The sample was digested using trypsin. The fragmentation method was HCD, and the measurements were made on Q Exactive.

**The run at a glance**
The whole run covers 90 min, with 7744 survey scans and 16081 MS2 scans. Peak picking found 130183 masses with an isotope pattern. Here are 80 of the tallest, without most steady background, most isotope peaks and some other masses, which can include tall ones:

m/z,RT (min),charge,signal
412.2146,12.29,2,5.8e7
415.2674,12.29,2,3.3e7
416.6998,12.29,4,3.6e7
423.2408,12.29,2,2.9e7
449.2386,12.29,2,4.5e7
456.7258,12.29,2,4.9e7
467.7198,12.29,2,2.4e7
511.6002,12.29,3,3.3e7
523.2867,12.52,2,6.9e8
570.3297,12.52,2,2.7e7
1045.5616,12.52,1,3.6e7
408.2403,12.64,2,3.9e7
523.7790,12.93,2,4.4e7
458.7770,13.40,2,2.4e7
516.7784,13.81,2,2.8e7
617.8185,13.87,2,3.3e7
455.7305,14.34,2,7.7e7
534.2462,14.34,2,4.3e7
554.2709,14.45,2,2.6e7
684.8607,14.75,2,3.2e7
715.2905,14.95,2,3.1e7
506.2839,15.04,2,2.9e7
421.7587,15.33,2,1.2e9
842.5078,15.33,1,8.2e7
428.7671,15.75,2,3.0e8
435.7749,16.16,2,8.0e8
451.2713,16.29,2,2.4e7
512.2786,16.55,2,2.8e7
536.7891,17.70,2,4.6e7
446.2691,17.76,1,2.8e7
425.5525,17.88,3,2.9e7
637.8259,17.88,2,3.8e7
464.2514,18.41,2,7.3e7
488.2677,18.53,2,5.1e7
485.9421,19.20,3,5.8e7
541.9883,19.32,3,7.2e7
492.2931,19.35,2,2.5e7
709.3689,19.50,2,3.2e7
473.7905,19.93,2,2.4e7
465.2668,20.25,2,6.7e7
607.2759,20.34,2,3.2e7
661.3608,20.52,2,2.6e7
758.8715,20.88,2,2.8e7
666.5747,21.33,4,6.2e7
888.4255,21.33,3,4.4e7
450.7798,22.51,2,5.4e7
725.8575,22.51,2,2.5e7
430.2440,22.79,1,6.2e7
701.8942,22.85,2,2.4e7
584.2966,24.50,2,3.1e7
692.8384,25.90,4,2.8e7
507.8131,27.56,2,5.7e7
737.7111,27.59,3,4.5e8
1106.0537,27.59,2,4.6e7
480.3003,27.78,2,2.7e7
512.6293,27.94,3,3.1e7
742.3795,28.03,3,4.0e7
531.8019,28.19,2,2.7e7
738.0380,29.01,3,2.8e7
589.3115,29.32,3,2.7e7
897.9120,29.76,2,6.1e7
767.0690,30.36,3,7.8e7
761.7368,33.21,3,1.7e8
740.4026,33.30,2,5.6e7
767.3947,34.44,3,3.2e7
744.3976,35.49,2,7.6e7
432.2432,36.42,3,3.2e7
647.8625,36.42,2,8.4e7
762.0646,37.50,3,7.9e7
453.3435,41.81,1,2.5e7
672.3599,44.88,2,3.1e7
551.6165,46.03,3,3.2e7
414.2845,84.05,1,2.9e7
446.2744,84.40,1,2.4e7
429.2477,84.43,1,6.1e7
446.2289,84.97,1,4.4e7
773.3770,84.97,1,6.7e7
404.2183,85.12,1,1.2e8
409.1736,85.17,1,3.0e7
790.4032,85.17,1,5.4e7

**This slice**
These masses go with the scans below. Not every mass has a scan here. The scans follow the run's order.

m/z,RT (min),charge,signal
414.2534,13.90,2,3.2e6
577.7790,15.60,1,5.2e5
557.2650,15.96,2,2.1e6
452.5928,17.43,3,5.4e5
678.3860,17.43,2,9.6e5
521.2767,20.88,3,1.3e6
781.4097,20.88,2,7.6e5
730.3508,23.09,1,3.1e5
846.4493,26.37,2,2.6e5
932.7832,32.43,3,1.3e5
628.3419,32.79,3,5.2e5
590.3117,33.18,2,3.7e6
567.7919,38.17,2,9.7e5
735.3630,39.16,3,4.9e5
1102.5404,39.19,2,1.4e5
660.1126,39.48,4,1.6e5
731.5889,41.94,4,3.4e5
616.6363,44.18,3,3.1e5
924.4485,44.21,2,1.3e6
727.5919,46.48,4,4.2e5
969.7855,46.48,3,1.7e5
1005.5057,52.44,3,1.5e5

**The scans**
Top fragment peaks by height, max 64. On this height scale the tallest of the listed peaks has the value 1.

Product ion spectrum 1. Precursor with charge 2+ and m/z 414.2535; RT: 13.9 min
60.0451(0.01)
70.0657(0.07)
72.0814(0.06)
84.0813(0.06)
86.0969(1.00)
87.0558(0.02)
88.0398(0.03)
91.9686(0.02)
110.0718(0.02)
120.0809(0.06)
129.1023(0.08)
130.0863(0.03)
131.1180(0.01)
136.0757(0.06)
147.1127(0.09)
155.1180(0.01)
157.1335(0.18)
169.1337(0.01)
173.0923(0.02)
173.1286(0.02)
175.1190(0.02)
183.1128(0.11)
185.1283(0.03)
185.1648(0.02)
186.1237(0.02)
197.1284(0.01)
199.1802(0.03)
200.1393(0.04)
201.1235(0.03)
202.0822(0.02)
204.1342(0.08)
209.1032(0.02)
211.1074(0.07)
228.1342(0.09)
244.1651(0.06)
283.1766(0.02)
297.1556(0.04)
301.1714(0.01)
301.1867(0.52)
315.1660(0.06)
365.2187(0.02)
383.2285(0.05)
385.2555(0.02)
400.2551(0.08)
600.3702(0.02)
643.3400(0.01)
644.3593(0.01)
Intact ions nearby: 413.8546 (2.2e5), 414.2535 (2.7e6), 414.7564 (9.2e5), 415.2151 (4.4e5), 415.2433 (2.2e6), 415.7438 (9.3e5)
Ranked matches:
1. LNSIVPGK, probability 0.99
Interpreted peaks:
| m/z | ion |
|---|---|
| 60.0451 | imm S |
| 70.0657 | imm P |
| 72.0814 | imm V |
| 84.0813 | imm K-NH3 |
| 86.0969 | imm L/I |
| 87.0558 | imm N |
| 129.1023 | y1-H2O |
| 130.0863 | y1-NH3 |
| 147.1127 | y1 |
| 169.1337 | int(VP-CO) |
| 173.1286 | int(SI-CO) |
| 183.1128 | int(SI-H2O) |
| 186.1237 | y2-H2O |
| 197.1284 | int(VP) |
| 200.1393 | a2 |
| 201.1235 | int(SI) |
| 202.0822 | int(NS) |
| 204.1342 | y2 |
| 211.1074 | b2-NH3 |
| 228.1342 | b2 |
| 283.1766 | y3-H2O |
| 297.1556 | b3-H2O |
| 301.1867 | y3 |
| 315.1660 | b3 |
| 383.2285 | y4-NH3 |
| 400.2551 | y4 |
| 600.3702 | y6 |

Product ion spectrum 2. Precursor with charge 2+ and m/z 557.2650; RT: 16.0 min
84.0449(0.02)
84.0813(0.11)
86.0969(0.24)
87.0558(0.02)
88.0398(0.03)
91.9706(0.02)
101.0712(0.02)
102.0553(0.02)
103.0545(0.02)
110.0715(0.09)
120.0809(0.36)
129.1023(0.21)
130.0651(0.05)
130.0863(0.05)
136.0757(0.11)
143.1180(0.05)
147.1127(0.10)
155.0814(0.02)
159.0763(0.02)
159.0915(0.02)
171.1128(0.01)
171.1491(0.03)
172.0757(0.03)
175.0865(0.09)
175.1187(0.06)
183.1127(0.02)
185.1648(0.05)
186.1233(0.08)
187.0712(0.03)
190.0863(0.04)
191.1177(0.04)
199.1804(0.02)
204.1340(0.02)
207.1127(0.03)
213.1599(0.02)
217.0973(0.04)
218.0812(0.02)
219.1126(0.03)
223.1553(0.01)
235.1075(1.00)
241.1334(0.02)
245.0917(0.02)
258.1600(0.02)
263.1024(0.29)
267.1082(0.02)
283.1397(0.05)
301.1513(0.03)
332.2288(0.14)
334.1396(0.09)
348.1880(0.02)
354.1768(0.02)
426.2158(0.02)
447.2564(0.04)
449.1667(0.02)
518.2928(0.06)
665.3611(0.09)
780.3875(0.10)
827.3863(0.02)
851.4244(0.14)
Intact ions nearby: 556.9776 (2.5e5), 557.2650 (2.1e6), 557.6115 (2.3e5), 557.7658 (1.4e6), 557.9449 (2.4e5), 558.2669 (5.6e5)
Ranked matches:
1. DFADFADGKK, probability 0.98
Interpreted peaks:
| m/z | ion |
|---|---|
| 84.0813 | imm K-NH3 |
| 88.0398 | a1 |
| 120.0809 | imm F |
| 129.1023 | y1-H2O |
| 130.0863 | y1-NH3 |
| 147.1127 | y1 |
| 159.0763 | int(AD-CO) |
| 186.1233 | int(GK) |
| 187.0712 | int(AD) |
| 191.1177 | int(FA-CO) |
| 219.1126 | int(FA) |
| 235.1075 | a2 |
| 245.0917 | b2-H2O |
| 263.1024 | b2 |
| 301.1513 | int(DGK) |
| 332.2288 | y3 |
| 334.1396 | b3 |
| 426.2158 | y8++ |
| 447.2564 | y4 |
| 449.1667 | b4 |
| 518.2928 | y5 |
| 665.3611 | y6 |
| 780.3875 | y7 |
| 851.4244 | y8 |

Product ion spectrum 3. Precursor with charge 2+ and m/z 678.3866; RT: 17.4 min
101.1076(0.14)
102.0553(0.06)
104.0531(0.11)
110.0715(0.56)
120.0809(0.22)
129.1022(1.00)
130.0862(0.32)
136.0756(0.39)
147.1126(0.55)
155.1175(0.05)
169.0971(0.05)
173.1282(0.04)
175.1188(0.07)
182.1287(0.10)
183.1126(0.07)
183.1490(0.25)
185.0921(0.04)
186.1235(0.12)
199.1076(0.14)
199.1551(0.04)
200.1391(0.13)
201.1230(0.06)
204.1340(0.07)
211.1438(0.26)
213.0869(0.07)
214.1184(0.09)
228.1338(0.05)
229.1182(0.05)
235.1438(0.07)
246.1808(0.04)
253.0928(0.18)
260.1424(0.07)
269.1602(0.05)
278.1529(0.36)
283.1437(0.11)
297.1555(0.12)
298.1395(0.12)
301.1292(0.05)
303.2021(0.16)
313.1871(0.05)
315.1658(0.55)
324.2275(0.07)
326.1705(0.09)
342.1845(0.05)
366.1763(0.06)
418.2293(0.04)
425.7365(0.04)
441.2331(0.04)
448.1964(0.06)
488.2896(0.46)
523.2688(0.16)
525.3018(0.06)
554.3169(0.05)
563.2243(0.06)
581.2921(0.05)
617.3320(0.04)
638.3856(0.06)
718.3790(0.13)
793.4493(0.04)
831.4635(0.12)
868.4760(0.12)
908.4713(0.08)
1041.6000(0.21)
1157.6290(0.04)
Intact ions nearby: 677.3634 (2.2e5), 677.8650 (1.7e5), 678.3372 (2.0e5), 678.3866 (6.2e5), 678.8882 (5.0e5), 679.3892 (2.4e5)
Ranked matches:
1. KADPIITEPIMK, probability 0.99
Interpreted peaks:
| m/z | ion |
|---|---|
| 101.1076 | a1 |
| 102.0553 | imm E |
| 104.0531 | imm M |
| 129.1022 | y1-H2O |
| 130.0862 | y1-NH3 |
| 147.1126 | y1 |
| 182.1287 | b2-H2O |
| 183.1126 | b2-NH3 |
| 183.1490 | int(PI-CO) |
| 185.0921 | int(DP-CO) |
| 200.1391 | b2 |
| 211.1438 | int(PI) |
| 213.0869 | int(DP) |
| 260.1424 | y2-H2O |
| 278.1529 | y2 |
| 297.1555 | b3-H2O |
| 298.1395 | b3-NH3 |
| 315.1658 | b3 |
| 324.2275 | int(PII) |
| 326.1705 | int(DPI) |
| 342.1845 | int(PIM) |
| 425.7365 | b8-H2O++ |
| 441.2331 | int(ITEP) |
| 488.2896 | y4 |
| 525.3018 | b5 |
| 554.3169 | int(PIITE) |
| 617.3320 | y5 |
| 638.3856 | b6 |
| 718.3790 | y6 |
| 831.4635 | y7 |
| 868.4760 | b8 |
| 1041.6000 | y9 |

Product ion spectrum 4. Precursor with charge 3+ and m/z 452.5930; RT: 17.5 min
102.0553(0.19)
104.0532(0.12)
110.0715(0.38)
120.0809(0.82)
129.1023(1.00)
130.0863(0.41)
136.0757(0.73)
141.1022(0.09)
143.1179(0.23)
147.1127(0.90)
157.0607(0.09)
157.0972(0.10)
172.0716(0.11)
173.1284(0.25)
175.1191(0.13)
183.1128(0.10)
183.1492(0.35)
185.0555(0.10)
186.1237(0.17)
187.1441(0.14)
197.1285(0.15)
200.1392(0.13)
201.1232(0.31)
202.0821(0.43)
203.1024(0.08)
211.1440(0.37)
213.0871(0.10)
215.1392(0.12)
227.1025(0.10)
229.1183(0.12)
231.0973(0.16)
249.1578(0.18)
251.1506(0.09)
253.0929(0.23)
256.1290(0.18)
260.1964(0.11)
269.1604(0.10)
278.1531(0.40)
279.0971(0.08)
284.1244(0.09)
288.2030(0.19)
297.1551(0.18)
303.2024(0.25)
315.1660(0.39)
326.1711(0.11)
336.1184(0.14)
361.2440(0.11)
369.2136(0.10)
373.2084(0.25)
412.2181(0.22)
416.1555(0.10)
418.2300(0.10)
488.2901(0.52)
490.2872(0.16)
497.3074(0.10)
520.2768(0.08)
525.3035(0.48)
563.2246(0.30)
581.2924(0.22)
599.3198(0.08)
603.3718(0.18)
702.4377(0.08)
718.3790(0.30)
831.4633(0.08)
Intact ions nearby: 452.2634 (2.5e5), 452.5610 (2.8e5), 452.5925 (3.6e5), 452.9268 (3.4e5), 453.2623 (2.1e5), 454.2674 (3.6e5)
The same neutral mass as scan 3, at another charge and at about the same time. Shared peaks include scan 3's b2, b3, b5, y1, y2, y4, y6 and y7.
Ranked matches:
1. KADPIITEPIMK, probability 0.99
Interpreted peaks:
| m/z | ion |
|---|---|
| 102.0553 | imm E |
| 104.0532 | imm M |
| 129.1023 | y1-H2O |
| 130.0863 | y1-NH3 |
| 147.1127 | y1 |
| 183.1128 | b2-NH3 |
| 200.1392 | b2 |
| 278.1531 | y2 |
| 284.1244 | int(ADP) |
| 297.1551 | b3-H2O |
| 315.1660 | b3 |
| 326.1711 | int(DPI) |
| 412.2181 | b4 |
| 488.2901 | y4 |
| 497.3074 | a5 |
| 525.3035 | b5 |
| 599.3198 | y5-H2O |
| 718.3790 | y6 |
| 831.4633 | y7 |

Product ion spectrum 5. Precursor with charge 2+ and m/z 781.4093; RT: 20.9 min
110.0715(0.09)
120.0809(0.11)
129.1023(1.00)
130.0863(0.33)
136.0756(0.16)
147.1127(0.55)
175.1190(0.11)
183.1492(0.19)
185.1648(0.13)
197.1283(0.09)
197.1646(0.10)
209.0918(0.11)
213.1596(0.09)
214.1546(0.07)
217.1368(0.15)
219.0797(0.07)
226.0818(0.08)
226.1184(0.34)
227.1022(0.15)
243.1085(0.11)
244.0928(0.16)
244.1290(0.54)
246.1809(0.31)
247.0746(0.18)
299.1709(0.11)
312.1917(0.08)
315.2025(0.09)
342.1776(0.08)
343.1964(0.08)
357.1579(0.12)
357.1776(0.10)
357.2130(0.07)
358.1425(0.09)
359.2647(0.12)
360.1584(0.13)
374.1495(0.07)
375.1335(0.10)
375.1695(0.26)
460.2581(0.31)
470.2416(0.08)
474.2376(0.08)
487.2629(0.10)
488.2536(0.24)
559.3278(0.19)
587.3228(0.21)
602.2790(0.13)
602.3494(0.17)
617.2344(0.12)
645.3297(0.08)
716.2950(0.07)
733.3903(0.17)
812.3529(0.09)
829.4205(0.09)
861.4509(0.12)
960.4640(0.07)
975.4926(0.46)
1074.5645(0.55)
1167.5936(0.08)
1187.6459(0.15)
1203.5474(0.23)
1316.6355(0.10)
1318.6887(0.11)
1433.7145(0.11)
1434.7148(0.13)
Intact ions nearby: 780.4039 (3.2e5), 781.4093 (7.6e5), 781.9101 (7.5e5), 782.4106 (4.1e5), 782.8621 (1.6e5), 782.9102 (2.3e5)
Ranked matches:
1. KDMIVNQMNELVK, probability 0.99
Interpreted peaks:
| m/z | ion |
|---|---|
| 129.1023 | y1-H2O |
| 130.0863 | y1-NH3 |
| 147.1127 | y1 |
| 185.1648 | int(IV-CO) |
| 213.1596 | int(IV) |
| 219.0797 | int(DM-CO) |
| 226.0818 | int(NE-H2O) |
| 226.1184 | b2-H2O |
| 227.1022 | b2-NH3 |
| 243.1085 | int(NQ) |
| 244.0928 | int(NE) |
| 244.1290 | b2 |
| 246.1809 | y2 |
| 247.0746 | int(DM) |
| 342.1776 | b6-H2O++ |
| 357.1579 | b3-H2O |
| 357.1776 | int(NEL) |
| 358.1425 | b3-NH3 |
| 359.2647 | y3 |
| 360.1584 | int(DMI) |
| 374.1495 | int(NQM) |
| 375.1335 | int(MNE) |
| 375.1695 | b3 |
| 460.2581 | a4 |
| 470.2416 | b4-H2O |
| 488.2536 | b4 |
| 559.3278 | a5 |
| 587.3228 | b5 |
| 602.2790 | b10++ |
| 602.3494 | y5 |
| 733.3903 | y6 |
| 829.4205 | b7 |
| 861.4509 | y7 |
| 960.4640 | b8 |
| 975.4926 | y8 |
| 1074.5645 | y9 |
| 1187.6459 | y10 |
| 1203.5474 | b10 |
| 1316.6355 | b11 |
| 1318.6887 | y11 |
| 1433.7145 | y12 |
| 1434.7148 | y12 13C |

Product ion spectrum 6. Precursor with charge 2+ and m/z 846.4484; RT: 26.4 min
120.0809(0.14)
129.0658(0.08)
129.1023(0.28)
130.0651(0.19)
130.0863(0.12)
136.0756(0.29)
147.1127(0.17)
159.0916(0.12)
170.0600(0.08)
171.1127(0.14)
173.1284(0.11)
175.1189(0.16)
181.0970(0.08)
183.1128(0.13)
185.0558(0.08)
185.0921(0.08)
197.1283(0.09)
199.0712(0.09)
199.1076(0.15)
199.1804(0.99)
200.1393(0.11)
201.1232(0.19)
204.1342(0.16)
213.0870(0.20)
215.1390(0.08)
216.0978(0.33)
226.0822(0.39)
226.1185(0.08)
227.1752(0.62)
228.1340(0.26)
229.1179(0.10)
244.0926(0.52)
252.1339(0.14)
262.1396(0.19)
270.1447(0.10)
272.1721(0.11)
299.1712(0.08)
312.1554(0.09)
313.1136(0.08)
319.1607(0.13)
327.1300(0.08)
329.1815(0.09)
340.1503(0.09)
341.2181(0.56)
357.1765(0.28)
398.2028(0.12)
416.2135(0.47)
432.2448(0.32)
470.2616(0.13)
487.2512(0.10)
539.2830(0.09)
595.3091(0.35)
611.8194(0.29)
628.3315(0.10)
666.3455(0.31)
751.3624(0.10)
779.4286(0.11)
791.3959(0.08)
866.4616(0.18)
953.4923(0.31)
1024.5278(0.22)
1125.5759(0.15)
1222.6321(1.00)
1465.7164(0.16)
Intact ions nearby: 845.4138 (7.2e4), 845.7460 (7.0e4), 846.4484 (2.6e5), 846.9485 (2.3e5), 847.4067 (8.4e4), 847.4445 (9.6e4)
Ranked matches:
1. IINEPTASSLAYGLDK, probability 0.99
Interpreted peaks:
| m/z | ion |
|---|---|
| 129.1023 | y1-H2O |
| 130.0863 | y1-NH3 |
| 136.0756 | imm Y |
| 147.1127 | y1 |
| 171.1127 | int(GL) |
| 173.1284 | int(SL-CO) |
| 181.0970 | int(PT-H2O) |
| 183.1128 | int(SL-H2O) |
| 199.1076 | int(PT) |
| 199.1804 | a2 |
| 200.1393 | int(IN-CO) |
| 201.1232 | int(SL) |
| 216.0978 | int(NE-CO) |
| 226.0822 | int(NE-H2O) |
| 227.1752 | b2 |
| 228.1340 | int(IN) |
| 229.1179 | int(LD) |
| 244.0926 | int(NE) |
| 252.1339 | int(PTA-H2O) |
| 262.1396 | y2 |
| 270.1447 | int(PTA) |
| 341.2181 | b3 |
| 357.1765 | int(INE) |
| 432.2448 | y4 |
| 470.2616 | b4 |
| 595.3091 | y5 |
| 611.8194 | y12++ |
| 666.3455 | y6 |
| 779.4286 | y7 |
| 866.4616 | y8 |
| 953.4923 | y9 |
| 1024.5278 | y10 |
| 1125.5759 | y11 |
| 1222.6321 | y12 |
| 1465.7164 | y14 |

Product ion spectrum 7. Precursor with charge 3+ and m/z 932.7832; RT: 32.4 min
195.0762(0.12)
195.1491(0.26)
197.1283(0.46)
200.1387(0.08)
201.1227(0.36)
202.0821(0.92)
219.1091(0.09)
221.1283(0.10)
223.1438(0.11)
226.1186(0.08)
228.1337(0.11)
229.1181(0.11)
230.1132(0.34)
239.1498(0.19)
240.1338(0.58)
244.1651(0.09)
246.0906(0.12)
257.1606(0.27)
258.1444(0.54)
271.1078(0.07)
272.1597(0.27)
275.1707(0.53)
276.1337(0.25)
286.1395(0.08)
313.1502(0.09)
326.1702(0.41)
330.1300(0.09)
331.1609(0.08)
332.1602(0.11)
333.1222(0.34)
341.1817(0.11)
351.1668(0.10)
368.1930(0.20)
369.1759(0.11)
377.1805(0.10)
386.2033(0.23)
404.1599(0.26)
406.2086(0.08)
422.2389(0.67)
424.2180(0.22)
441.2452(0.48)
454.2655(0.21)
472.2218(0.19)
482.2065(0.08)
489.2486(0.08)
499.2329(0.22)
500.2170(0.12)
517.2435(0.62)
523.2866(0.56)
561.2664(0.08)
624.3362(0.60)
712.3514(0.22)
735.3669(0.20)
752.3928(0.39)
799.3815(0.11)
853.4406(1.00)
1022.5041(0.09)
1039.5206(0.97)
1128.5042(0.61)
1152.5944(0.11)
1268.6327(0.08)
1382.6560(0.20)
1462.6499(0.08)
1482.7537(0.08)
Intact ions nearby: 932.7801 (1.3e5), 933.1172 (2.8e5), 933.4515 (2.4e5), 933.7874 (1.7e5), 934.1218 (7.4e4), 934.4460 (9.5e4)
Ranked matches:
1. ALSNMPVEKEESVDDIWTQTTFQK, probability 0.99
Interpreted peaks:
| m/z | ion |
|---|---|
| 197.1283 | int(PV) |
| 201.1227 | int(LS) |
| 202.0821 | int(SN) |
| 229.1181 | int(VE) |
| 230.1132 | int(TQ) |
| 244.1651 | a3 |
| 246.0906 | int(NM) |
| 257.1606 | y2-H2O |
| 258.1444 | y2-NH3 |
| 272.1597 | b3 |
| 275.1707 | y2 |
| 276.1337 | int(FQ) |
| 313.1502 | int(TQT-H2O) |
| 326.1702 | int(PVE) |
| 330.1300 | int(VDD) |
| 331.1609 | int(TQT) |
| 333.1222 | int(SNM) |
| 368.1930 | b4-H2O |
| 369.1759 | b4-NH3 |
| 377.1805 | int(TFQ) |
| 386.2033 | b4 |
| 422.2389 | y3 |
| 454.2655 | int(PVEK) |
| 489.2486 | a5 |
| 499.2329 | b5-H2O |
| 500.2170 | b5-NH3 |
| 517.2435 | b5 |
| 523.2866 | y4 |
| 624.3362 | y5 |
| 712.3514 | int(PVEKEE) |
| 735.3669 | y6-NH3 |
| 752.3928 | y6 |
| 853.4406 | y7 |
| 1039.5206 | y8 |
| 1152.5944 | y9 |
| 1382.6560 | y11 |

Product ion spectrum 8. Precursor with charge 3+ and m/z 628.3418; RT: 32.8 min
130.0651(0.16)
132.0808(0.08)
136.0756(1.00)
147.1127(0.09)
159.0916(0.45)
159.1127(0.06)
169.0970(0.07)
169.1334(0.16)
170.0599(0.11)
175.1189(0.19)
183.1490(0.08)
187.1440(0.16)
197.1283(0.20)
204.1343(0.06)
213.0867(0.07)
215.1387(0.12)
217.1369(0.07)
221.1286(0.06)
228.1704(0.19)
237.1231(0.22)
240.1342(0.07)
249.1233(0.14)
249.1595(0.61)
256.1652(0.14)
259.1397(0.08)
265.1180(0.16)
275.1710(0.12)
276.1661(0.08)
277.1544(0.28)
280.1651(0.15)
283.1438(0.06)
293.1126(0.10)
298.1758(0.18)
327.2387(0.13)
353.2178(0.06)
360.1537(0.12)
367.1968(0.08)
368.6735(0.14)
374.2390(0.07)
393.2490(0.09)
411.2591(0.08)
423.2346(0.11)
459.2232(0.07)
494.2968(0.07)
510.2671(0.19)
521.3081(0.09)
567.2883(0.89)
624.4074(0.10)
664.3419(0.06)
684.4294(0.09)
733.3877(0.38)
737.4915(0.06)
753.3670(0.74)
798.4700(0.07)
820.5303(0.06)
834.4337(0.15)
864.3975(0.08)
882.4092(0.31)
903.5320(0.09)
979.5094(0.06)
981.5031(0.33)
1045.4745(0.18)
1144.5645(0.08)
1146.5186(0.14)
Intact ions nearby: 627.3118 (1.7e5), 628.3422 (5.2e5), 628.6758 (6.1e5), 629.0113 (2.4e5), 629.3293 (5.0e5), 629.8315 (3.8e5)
Ranked matches:
1. VKVPVTITYEWGSFTR, probability 0.99
Interpreted peaks:
| m/z | ion |
|---|---|
| 136.0756 | imm Y |
| 159.0916 | imm W |
| 169.1334 | int(VP-CO) |
| 175.1189 | y1 |
| 187.1440 | int(TI-CO) |
| 197.1283 | int(VP) |
| 204.1343 | b4-NH3++ |
| 215.1387 | int(TI) |
| 221.1286 | int(FT-CO) |
| 228.1704 | b2 |
| 237.1231 | int(TY-CO) |
| 249.1233 | int(FT) |
| 259.1397 | y2-NH3 |
| 265.1180 | int(TY) |
| 276.1661 | y2 |
| 280.1651 | int(PVT-H2O) |
| 293.1126 | int(YE) |
| 298.1758 | int(PVT) |
| 327.2387 | b3 |
| 368.6735 | y6-NH3++ |
| 411.2591 | b8-NH3++ |
| 423.2346 | y3 |
| 510.2671 | y4 |
| 567.2883 | y5 |
| 624.4074 | b6 |
| 737.4915 | b7 |
| 753.3670 | y6 |
| 820.5303 | b8-H2O |
| 864.3975 | y7-H2O |
| 882.4092 | y7 |
| 1045.4745 | y8 |
| 1146.5186 | y9 |
Further peaks fit a co-eluting peptide: IYFTPDFVAGK [z=2] - y1 147.1127, y3 275.1710, b2 277.1544, y4 374.2390, y5 521.3081, y7 733.3877, y8 834.4337, y9 981.5031, y10 1144.5645

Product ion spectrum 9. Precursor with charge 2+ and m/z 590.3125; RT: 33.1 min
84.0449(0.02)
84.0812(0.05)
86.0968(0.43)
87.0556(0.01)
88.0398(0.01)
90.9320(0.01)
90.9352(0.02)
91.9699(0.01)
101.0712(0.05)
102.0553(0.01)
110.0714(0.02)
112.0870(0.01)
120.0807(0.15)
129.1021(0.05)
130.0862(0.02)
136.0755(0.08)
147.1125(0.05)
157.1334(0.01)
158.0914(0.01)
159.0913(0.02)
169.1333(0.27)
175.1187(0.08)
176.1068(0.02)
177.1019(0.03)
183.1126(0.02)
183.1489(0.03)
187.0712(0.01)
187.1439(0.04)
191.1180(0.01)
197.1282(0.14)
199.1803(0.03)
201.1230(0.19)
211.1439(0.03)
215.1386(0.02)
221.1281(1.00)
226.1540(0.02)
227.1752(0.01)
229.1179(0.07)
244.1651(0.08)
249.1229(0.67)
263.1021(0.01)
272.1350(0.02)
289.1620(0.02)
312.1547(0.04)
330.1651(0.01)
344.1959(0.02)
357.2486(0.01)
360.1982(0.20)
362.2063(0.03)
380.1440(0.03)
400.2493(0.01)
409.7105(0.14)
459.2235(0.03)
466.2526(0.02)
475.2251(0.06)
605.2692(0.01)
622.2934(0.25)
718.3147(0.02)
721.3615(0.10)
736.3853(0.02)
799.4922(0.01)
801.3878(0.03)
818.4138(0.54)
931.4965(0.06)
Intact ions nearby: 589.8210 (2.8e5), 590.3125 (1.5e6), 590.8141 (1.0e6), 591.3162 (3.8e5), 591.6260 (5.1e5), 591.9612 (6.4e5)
Ranked matches:
1. TFLPVFDANR, probability 0.99
Interpreted peaks:
| m/z | ion |
|---|---|
| 86.0968 | imm L/I |
| 87.0556 | imm N |
| 88.0398 | imm D |
| 112.0870 | imm R-NH3 |
| 120.0807 | imm F |
| 158.0914 | y1-NH3 |
| 169.1333 | int(PV-CO) |
| 175.1187 | y1 |
| 183.1489 | int(LP-CO) |
| 187.0712 | int(DA) |
| 197.1282 | int(PV) |
| 211.1439 | int(LP) |
| 221.1281 | a2 |
| 249.1229 | b2 |
| 263.1021 | int(FD) |
| 272.1350 | y2-NH3 |
| 289.1620 | y2 |
| 344.1959 | b3-H2O |
| 360.1982 | y3 |
| 362.2063 | b3 |
| 409.7105 | y7++ |
| 459.2235 | int(PVFD) |
| 466.2526 | y8++ |
| 475.2251 | y4 |
| 605.2692 | y5-NH3 |
| 622.2934 | y5 |
| 721.3615 | y6 |
| 801.3878 | y7-NH3 |
| 818.4138 | y7 |
| 931.4965 | y8 |

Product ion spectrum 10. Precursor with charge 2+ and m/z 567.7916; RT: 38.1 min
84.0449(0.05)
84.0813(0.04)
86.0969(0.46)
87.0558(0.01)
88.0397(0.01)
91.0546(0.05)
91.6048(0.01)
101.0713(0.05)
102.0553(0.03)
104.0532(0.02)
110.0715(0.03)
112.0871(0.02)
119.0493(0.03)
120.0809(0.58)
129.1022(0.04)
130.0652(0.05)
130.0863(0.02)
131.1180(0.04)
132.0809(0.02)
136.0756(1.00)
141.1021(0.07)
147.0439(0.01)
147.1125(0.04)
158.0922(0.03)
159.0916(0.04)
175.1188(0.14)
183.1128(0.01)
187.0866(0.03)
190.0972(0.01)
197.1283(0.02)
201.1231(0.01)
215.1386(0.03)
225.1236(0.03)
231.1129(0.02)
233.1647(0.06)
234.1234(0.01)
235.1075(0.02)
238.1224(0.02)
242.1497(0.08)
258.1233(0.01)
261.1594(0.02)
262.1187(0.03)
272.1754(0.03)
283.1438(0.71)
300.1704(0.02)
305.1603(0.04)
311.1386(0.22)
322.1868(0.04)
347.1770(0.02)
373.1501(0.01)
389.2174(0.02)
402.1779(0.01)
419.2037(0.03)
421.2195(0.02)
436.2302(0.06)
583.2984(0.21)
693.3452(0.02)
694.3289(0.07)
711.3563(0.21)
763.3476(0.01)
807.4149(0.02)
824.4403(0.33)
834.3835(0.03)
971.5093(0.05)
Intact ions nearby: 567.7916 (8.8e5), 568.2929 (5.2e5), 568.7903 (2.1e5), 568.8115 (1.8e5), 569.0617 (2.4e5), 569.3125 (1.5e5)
Ranked matches:
1. YFLQFNFR, probability 0.99
Interpreted peaks:
| m/z | ion |
|---|---|
| 84.0449 | imm Q-NH3 |
| 86.0969 | imm L/I |
| 87.0558 | imm N |
| 101.0713 | imm Q |
| 112.0871 | imm R-NH3 |
| 120.0809 | imm F |
| 136.0756 | imm Y |
| 158.0922 | y1-NH3 |
| 175.1188 | y1 |
| 233.1647 | int(FL-CO) |
| 234.1234 | int(FN-CO) |
| 242.1497 | int(LQ) |
| 261.1594 | int(FL) |
| 262.1187 | int(FN) |
| 283.1438 | a2 |
| 305.1603 | y2-NH3 |
| 311.1386 | b2 |
| 322.1868 | y2 |
| 389.2174 | int(FLQ) |
| 419.2037 | y3-NH3 |
| 436.2302 | y3 |
| 583.2984 | y4 |
| 694.3289 | y5-NH3 |
| 711.3563 | y5 |
| 807.4149 | y6-NH3 |
| 824.4403 | y6 |
| 971.5093 | y7 |

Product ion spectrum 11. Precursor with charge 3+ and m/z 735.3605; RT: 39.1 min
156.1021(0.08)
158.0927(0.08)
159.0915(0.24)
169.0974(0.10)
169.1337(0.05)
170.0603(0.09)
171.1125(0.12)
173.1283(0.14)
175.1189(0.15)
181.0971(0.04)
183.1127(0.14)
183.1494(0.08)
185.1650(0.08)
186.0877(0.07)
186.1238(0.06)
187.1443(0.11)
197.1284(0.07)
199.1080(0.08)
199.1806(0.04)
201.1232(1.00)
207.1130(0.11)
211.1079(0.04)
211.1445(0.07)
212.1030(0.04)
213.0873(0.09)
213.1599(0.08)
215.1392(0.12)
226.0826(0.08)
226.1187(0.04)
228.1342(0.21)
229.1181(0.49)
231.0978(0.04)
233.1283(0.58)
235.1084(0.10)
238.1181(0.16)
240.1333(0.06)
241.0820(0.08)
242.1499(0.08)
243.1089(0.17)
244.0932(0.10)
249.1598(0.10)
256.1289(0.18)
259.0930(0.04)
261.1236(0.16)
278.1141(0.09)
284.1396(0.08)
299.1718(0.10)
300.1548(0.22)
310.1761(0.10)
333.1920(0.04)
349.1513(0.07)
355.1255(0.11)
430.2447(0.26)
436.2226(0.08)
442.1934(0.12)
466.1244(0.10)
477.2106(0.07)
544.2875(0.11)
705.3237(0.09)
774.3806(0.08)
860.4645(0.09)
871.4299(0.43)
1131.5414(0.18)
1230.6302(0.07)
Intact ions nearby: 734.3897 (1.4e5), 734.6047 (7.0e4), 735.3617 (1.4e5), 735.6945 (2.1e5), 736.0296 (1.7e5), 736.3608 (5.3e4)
Ranked matches:
1. DIAYNQPASLPYPTENPWK, probability 0.99
Interpreted peaks:
| m/z | ion |
|---|---|
| 159.0915 | imm W |
| 201.1232 | a2 |
| 207.1130 | y3-NH3++ |
| 211.1079 | b2-H2O |
| 229.1181 | b2 |
| 238.1181 | int(PAS-H2O) |
| 256.1289 | int(PAS) |
| 300.1548 | b3 |
| 333.1920 | y2 |
| 349.1513 | int(AYN) |
| 430.2447 | y3 |
| 436.2226 | y7++ |
| 442.1934 | int(PTEN) |
| 477.2106 | int(AYNQ) |
| 544.2875 | y4 |
| 705.3237 | b6 |
| 774.3806 | y6 |
| 871.4299 | y7 |
| 1131.5414 | y9 |

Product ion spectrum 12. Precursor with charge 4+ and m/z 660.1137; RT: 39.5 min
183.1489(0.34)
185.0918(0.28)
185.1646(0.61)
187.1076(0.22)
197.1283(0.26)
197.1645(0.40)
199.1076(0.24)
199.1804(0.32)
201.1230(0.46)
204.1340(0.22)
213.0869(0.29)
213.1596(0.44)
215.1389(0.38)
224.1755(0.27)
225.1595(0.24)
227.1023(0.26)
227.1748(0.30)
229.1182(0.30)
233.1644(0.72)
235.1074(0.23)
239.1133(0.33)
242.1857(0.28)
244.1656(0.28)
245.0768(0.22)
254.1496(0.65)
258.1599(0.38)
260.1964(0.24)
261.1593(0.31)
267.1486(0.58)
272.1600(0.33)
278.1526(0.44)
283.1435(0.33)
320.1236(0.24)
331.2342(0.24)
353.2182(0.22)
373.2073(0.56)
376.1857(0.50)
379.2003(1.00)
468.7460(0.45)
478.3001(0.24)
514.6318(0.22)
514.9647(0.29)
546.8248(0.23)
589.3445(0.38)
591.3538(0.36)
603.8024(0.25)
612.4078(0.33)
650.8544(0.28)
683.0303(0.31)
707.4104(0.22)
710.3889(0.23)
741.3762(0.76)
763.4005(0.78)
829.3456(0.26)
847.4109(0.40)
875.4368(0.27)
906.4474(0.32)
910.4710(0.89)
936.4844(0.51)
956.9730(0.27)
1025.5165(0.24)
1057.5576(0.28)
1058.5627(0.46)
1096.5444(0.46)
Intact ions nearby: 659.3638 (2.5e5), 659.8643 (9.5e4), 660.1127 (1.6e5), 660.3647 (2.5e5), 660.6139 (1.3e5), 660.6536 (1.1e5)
Ranked matches:
1. KLVATVITHELAHQWFGDLVTMK, probability 0.99
Interpreted peaks:
| m/z | ion |
|---|---|
| 224.1755 | b2-H2O |
| 225.1595 | b2-NH3 |
| 242.1857 | b2 |
| 254.1496 | int(VAT-H2O) |
| 272.1600 | int(VAT) |
| 278.1526 | y2 |
| 320.1236 | int(FGD) |
| 379.2003 | y3 |
| 514.6318 | b14+++ |
| 514.9647 | b14+++ 13C |
| 546.8248 | b10++ |
| 591.3538 | y5 |
| 603.8024 | y10-H2O++ |
| 612.4078 | b6 |
| 683.0303 | b18+++ |
| 707.4104 | b13++ |
| 763.4005 | y7 |
| 906.4474 | y15++ |
| 910.4710 | y8 |
| 956.9730 | y16++ |
| 1096.5444 | y9 |

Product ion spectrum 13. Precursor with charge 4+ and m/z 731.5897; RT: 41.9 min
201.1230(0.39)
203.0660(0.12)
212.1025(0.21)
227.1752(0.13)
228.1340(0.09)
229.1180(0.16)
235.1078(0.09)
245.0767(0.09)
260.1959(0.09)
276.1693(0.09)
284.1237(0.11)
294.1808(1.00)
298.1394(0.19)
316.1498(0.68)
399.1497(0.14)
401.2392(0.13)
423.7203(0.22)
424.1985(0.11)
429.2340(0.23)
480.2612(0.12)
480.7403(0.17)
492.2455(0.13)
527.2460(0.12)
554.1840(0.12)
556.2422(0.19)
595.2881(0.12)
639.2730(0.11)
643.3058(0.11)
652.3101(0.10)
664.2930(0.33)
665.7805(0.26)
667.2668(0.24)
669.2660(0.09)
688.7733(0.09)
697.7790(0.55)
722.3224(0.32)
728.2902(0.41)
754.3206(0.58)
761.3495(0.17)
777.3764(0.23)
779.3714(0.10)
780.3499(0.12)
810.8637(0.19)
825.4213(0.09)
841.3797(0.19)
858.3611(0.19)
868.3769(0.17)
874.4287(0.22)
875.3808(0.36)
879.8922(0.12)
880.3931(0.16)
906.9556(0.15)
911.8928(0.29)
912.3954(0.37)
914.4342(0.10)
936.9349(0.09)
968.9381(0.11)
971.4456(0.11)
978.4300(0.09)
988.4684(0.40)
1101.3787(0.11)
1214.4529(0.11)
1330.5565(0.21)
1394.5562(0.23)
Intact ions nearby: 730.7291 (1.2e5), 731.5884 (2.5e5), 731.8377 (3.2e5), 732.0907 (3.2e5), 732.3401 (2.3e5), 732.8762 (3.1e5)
Ranked matches:
1. NPGEDKYAILSDILGDEDHLGDM[Oxidation]DFK, probability 0.99
Interpreted peaks:
| m/z | ion |
|---|---|
| 201.1230 | int(LS) |
| 203.0660 | int(SD) |
| 212.1025 | b2 |
| 227.1752 | int(IL) |
| 229.1180 | int(DI) |
| 235.1078 | int(YA) |
| 245.0767 | int(ED) |
| 276.1693 | y2-H2O |
| 284.1237 | int(PGE) |
| 294.1808 | y2 |
| 298.1394 | int(LSD-H2O) |
| 316.1498 | int(LSD) |
| 399.1497 | int(PGED) |
| 429.2340 | int(ILSD) |
| 492.2455 | y4-CH4SO |
| 527.2460 | int(PGEDK) |
| 556.2422 | y4 |
| 643.3058 | b12-H2O++ |
| 652.3101 | b12++ |
| 664.2930 | y6-CH4SO |
| 665.7805 | y12-CH4SO++ |
| 669.2660 | y11++ |
| 688.7733 | y12-H2O++ |
| 697.7790 | y12++ |
| 722.3224 | y13-CH4SO++ |
| 728.2902 | y6 |
| 754.3206 | y13++ |
| 777.3764 | y7-CH4SO |
| 810.8637 | y14++ |
| 841.3797 | y7 |
| 858.3611 | b8-NH3 |
| 868.3769 | y15++ |
| 875.3808 | b8 |
| 879.8922 | y16-CH4SO++ |
| 880.3931 | y16-CH4SO++ 13C |
| 911.8928 | y16++ |
| 912.3954 | y16++ 13C |
| 914.4342 | y8-CH4SO |
| 971.4456 | b9-NH3 |
| 978.4300 | y8 |
| 988.4684 | b9 |
| 1330.5565 | y12-CH4SO |
| 1394.5562 | y12 |

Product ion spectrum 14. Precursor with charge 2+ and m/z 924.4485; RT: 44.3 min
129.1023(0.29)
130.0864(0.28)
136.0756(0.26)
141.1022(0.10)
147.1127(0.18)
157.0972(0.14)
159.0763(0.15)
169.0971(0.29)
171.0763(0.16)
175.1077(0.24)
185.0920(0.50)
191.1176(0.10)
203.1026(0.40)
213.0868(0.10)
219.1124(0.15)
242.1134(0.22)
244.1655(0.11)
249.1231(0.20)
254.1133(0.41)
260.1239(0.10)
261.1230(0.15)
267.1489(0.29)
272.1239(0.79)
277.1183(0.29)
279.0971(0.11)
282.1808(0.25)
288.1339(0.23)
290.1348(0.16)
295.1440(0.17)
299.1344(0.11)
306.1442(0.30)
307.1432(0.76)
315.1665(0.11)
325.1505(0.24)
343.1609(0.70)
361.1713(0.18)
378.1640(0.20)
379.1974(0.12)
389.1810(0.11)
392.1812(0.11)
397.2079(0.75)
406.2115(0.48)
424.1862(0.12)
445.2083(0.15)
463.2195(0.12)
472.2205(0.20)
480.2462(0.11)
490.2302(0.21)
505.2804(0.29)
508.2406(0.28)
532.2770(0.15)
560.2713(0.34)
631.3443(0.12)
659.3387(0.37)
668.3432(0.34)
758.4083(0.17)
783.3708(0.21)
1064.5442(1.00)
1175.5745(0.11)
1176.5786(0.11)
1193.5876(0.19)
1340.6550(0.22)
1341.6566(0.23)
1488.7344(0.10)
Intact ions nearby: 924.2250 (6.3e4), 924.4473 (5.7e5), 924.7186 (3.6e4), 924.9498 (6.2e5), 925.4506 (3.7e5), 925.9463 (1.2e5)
Ranked matches:
1. TTSAFFEPALDYVVC[Carbamidomethyl]K, probability 0.99
Interpreted peaks:
| m/z | ion |
|---|---|
| 129.1023 | y1-H2O |
| 130.0864 | y1-NH3 |
| 136.0756 | imm Y |
| 141.1022 | int(PA-CO) |
| 147.1127 | y1 |
| 159.0763 | int(SA) |
| 169.0971 | int(PA) |
| 175.1077 | a2 |
| 185.0920 | b2-H2O |
| 191.1176 | int(AF-CO) |
| 203.1026 | b2 |
| 219.1124 | int(AF) |
| 242.1134 | int(TSA-H2O) |
| 249.1231 | int(FE-CO) |
| 260.1239 | int(TSA) |
| 267.1489 | int(FF-CO) |
| 272.1239 | b3-H2O |
| 277.1183 | int(FE) |
| 279.0971 | int(DY) |
| 282.1808 | int(PAL) |
| 288.1339 | int(SAF-H2O) |
| 290.1348 | b3 |
| 295.1440 | int(FF) |
| 306.1442 | int(SAF) |
| 307.1432 | y2 |
| 343.1609 | b4-H2O |
| 361.1713 | b4 |
| 378.1640 | int(DYV) |
| 389.1810 | y3-NH3 |
| 392.1812 | int(LDY) |
| 397.2079 | int(PALD) |
| 406.2115 | y3 |
| 424.1862 | int(FFE) |
| 445.2083 | int(FEPA) |
| 463.2195 | int(ALDY) |
| 480.2462 | a5 |
| 490.2302 | b5-H2O |
| 505.2804 | y4 |
| 508.2406 | b5 |
| 560.2713 | int(PALDY) |
| 659.3387 | int(PALDYV) |
| 668.3432 | y5 |
| 783.3708 | y6 |
| 1064.5442 | y9 |
| 1175.5745 | y10-H2O |
| 1176.5786 | y10-H2O 13C |
| 1193.5876 | y10 |
| 1340.6550 | y11 |
| 1341.6566 | y11 13C |

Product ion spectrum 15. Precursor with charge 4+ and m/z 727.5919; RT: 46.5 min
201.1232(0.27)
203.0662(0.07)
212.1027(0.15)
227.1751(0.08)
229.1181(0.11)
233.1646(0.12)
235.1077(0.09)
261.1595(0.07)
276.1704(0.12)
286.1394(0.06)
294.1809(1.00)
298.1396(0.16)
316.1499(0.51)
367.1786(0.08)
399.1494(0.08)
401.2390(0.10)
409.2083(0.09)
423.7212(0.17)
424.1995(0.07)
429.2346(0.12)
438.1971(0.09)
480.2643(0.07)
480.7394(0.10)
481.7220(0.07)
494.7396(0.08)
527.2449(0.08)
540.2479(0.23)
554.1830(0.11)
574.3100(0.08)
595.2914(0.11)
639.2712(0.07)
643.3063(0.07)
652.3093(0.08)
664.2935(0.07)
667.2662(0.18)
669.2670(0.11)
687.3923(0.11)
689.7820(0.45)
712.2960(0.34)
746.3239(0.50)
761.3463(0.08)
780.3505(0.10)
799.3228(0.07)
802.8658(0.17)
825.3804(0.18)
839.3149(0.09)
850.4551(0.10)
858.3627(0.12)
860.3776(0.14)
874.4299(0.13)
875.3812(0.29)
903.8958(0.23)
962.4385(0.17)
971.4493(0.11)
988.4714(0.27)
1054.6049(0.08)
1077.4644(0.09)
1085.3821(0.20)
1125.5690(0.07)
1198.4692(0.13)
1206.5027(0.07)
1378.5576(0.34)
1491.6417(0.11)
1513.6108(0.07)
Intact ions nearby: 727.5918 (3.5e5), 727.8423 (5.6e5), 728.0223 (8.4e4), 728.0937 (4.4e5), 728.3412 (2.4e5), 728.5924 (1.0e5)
Relative to scan 13, the neutral mass is about 15.99 Da lighter. The peaks in common include scan 13's b2, b8, b9, b12++ and y2. Shifted by that mass: that scan's y4 to 540.2479, y6 to 712.2960, y7 to 825.3804, y8 to 962.4385, y12 to 1378.5576.
Ranked matches:
1. NPGEDKYAILSDILGDEDHLGDMDFK, probability 0.99
Interpreted peaks:
| m/z | ion |
|---|---|
| 201.1232 | int(LS) |
| 203.0662 | int(SD) |
| 212.1027 | b2 |
| 227.1751 | int(IL) |
| 229.1181 | int(DI) |
| 235.1077 | int(YA) |
| 276.1704 | y2-H2O |
| 286.1394 | int(LGD) |
| 294.1809 | y2 |
| 298.1396 | int(LSD-H2O) |
| 316.1499 | int(LSD) |
| 399.1494 | int(PGED) |
| 409.2083 | y3 |
| 429.2346 | int(ILSD) |
| 438.1971 | b8++ |
| 481.7220 | y8++ |
| 494.7396 | b9++ |
| 527.2449 | int(PGEDK) |
| 540.2479 | y4 |
| 643.3063 | b12-H2O++ |
| 652.3093 | b12++ |
| 689.7820 | y12++ |
| 712.2960 | y6 |
| 746.3239 | y13++ |
| 802.8658 | y14++ |
| 825.3804 | y7 |
| 858.3627 | b8-NH3 |
| 860.3776 | y15++ |
| 875.3812 | b8 |
| 903.8958 | y16++ |
| 962.4385 | y8 |
| 971.4493 | b9-NH3 |
| 988.4714 | b9 |
| 1077.4644 | y9 |
| 1206.5027 | y10 |
| 1378.5576 | y12 |
| 1491.6417 | y13 |

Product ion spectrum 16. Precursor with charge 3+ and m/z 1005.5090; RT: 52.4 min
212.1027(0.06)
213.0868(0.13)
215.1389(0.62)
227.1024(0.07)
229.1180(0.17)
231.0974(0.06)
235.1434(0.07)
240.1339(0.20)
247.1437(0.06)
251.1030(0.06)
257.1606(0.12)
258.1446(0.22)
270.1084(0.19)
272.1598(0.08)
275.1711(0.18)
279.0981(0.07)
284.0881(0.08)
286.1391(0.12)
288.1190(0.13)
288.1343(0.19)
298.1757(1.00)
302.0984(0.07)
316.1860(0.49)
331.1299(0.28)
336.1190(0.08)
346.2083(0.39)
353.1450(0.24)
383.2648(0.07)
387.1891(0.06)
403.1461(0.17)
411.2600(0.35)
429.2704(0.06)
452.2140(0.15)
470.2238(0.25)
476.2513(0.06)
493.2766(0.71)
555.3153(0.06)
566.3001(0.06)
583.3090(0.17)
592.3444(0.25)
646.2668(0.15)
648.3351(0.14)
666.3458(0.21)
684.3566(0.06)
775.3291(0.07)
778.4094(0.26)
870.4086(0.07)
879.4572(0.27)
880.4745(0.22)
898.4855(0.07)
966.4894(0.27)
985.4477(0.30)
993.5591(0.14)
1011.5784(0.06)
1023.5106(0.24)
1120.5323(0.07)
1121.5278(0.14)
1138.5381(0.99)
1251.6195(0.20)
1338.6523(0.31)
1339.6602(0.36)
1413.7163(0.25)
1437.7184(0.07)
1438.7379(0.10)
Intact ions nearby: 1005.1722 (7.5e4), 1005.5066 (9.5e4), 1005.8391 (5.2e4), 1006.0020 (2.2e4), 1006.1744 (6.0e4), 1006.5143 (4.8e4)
Ranked matches:
1. TLTLPDGTVLTEGDYVSLN[Deamidated]GSTGEVFAQK picked at isotope +1, probability 0.90
Interpreted peaks:
| m/z | ion |
|---|---|
| 213.0868 | int(PD) |
| 215.1389 | b2 |
| 229.1180 | int(LN[Deamidated]) |
| 231.0974 | int(TE) |
| 247.1437 | y4++ |
| 251.1030 | int(DY-CO) |
| 257.1606 | y2-H2O |
| 258.1446 | y2-NH3 |
| 270.1084 | int(PDG) |
| 275.1711 | y2 |
| 279.0981 | int(DY) |
| 284.0881 | int(EGD-H2O) |
| 286.1391 | int(LN[Deamidated]G) |
| 288.1190 | int(TEG) |
| 298.1757 | b3-H2O |
| 302.0984 | int(EGD) |
| 316.1860 | b3 |
| 336.1190 | int(GDY) |
| 346.2083 | y3 |
| 387.1891 | int(TGEV) |
| 403.1461 | int(TEGD) |
| 411.2600 | b4-H2O |
| 429.2704 | b4 |
| 470.2238 | int(PDGTV) |
| 476.2513 | y4-NH3 |
| 493.2766 | y4 |
| 583.3090 | int(PDGTVL) |
| 592.3444 | y5 |
| 778.4094 | y7 |
| 879.4572 | y8 |
| 880.4745 | b9-H2O |
| 898.4855 | b9 |
| 966.4894 | y9 |
| 993.5591 | b10-H2O |
| 1011.5784 | b10 |
| 1023.5106 | y10 |
| 1120.5323 | y11-H2O |
| 1121.5278 | y11-H2O 13C |
| 1138.5381 | y11 |
| 1251.6195 | y12 |
| 1338.6523 | y13 |
| 1339.6602 | y13 13C |
| 1413.7163 | b14 |
| 1437.7184 | y14 |

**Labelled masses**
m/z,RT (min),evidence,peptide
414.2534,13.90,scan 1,LNSIVPGK
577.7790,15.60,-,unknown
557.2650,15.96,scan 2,DFADFADGKK
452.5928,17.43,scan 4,KADPIITEPIMK
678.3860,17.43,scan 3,KADPIITEPIMK
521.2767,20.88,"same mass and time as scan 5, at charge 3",KDMIVNQMNELVK
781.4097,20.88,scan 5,KDMIVNQMNELVK
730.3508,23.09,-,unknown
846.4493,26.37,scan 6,IINEPTASSLAYGLDK
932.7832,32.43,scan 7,ALSNMPVEKEESVDDIWTQTTFQK
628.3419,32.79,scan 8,VKVPVTITYEWGSFTR
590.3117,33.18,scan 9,TFLPVFDANR
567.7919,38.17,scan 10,YFLQFNFR
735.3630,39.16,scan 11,DIAYNQPASLPYPTENPWK
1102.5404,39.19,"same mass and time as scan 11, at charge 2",DIAYNQPASLPYPTENPWK
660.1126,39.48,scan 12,KLVATVITHELAHQWFGDLVTMK
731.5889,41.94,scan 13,NPGEDKYAILSDILGDEDHLGDM[Oxidation]DFK
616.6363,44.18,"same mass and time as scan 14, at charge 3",TTSAFFEPALDYVVC[Carbamidomethyl]K
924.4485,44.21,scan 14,TTSAFFEPALDYVVC[Carbamidomethyl]K
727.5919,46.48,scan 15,NPGEDKYAILSDILGDEDHLGDMDFK
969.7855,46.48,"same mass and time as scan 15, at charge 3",NPGEDKYAILSDILGDEDHLGDMDFK
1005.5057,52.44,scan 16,TLTLPDGTVLTEGDYVSLN[Deamidated]GSTGEVFAQK picked at isotope +1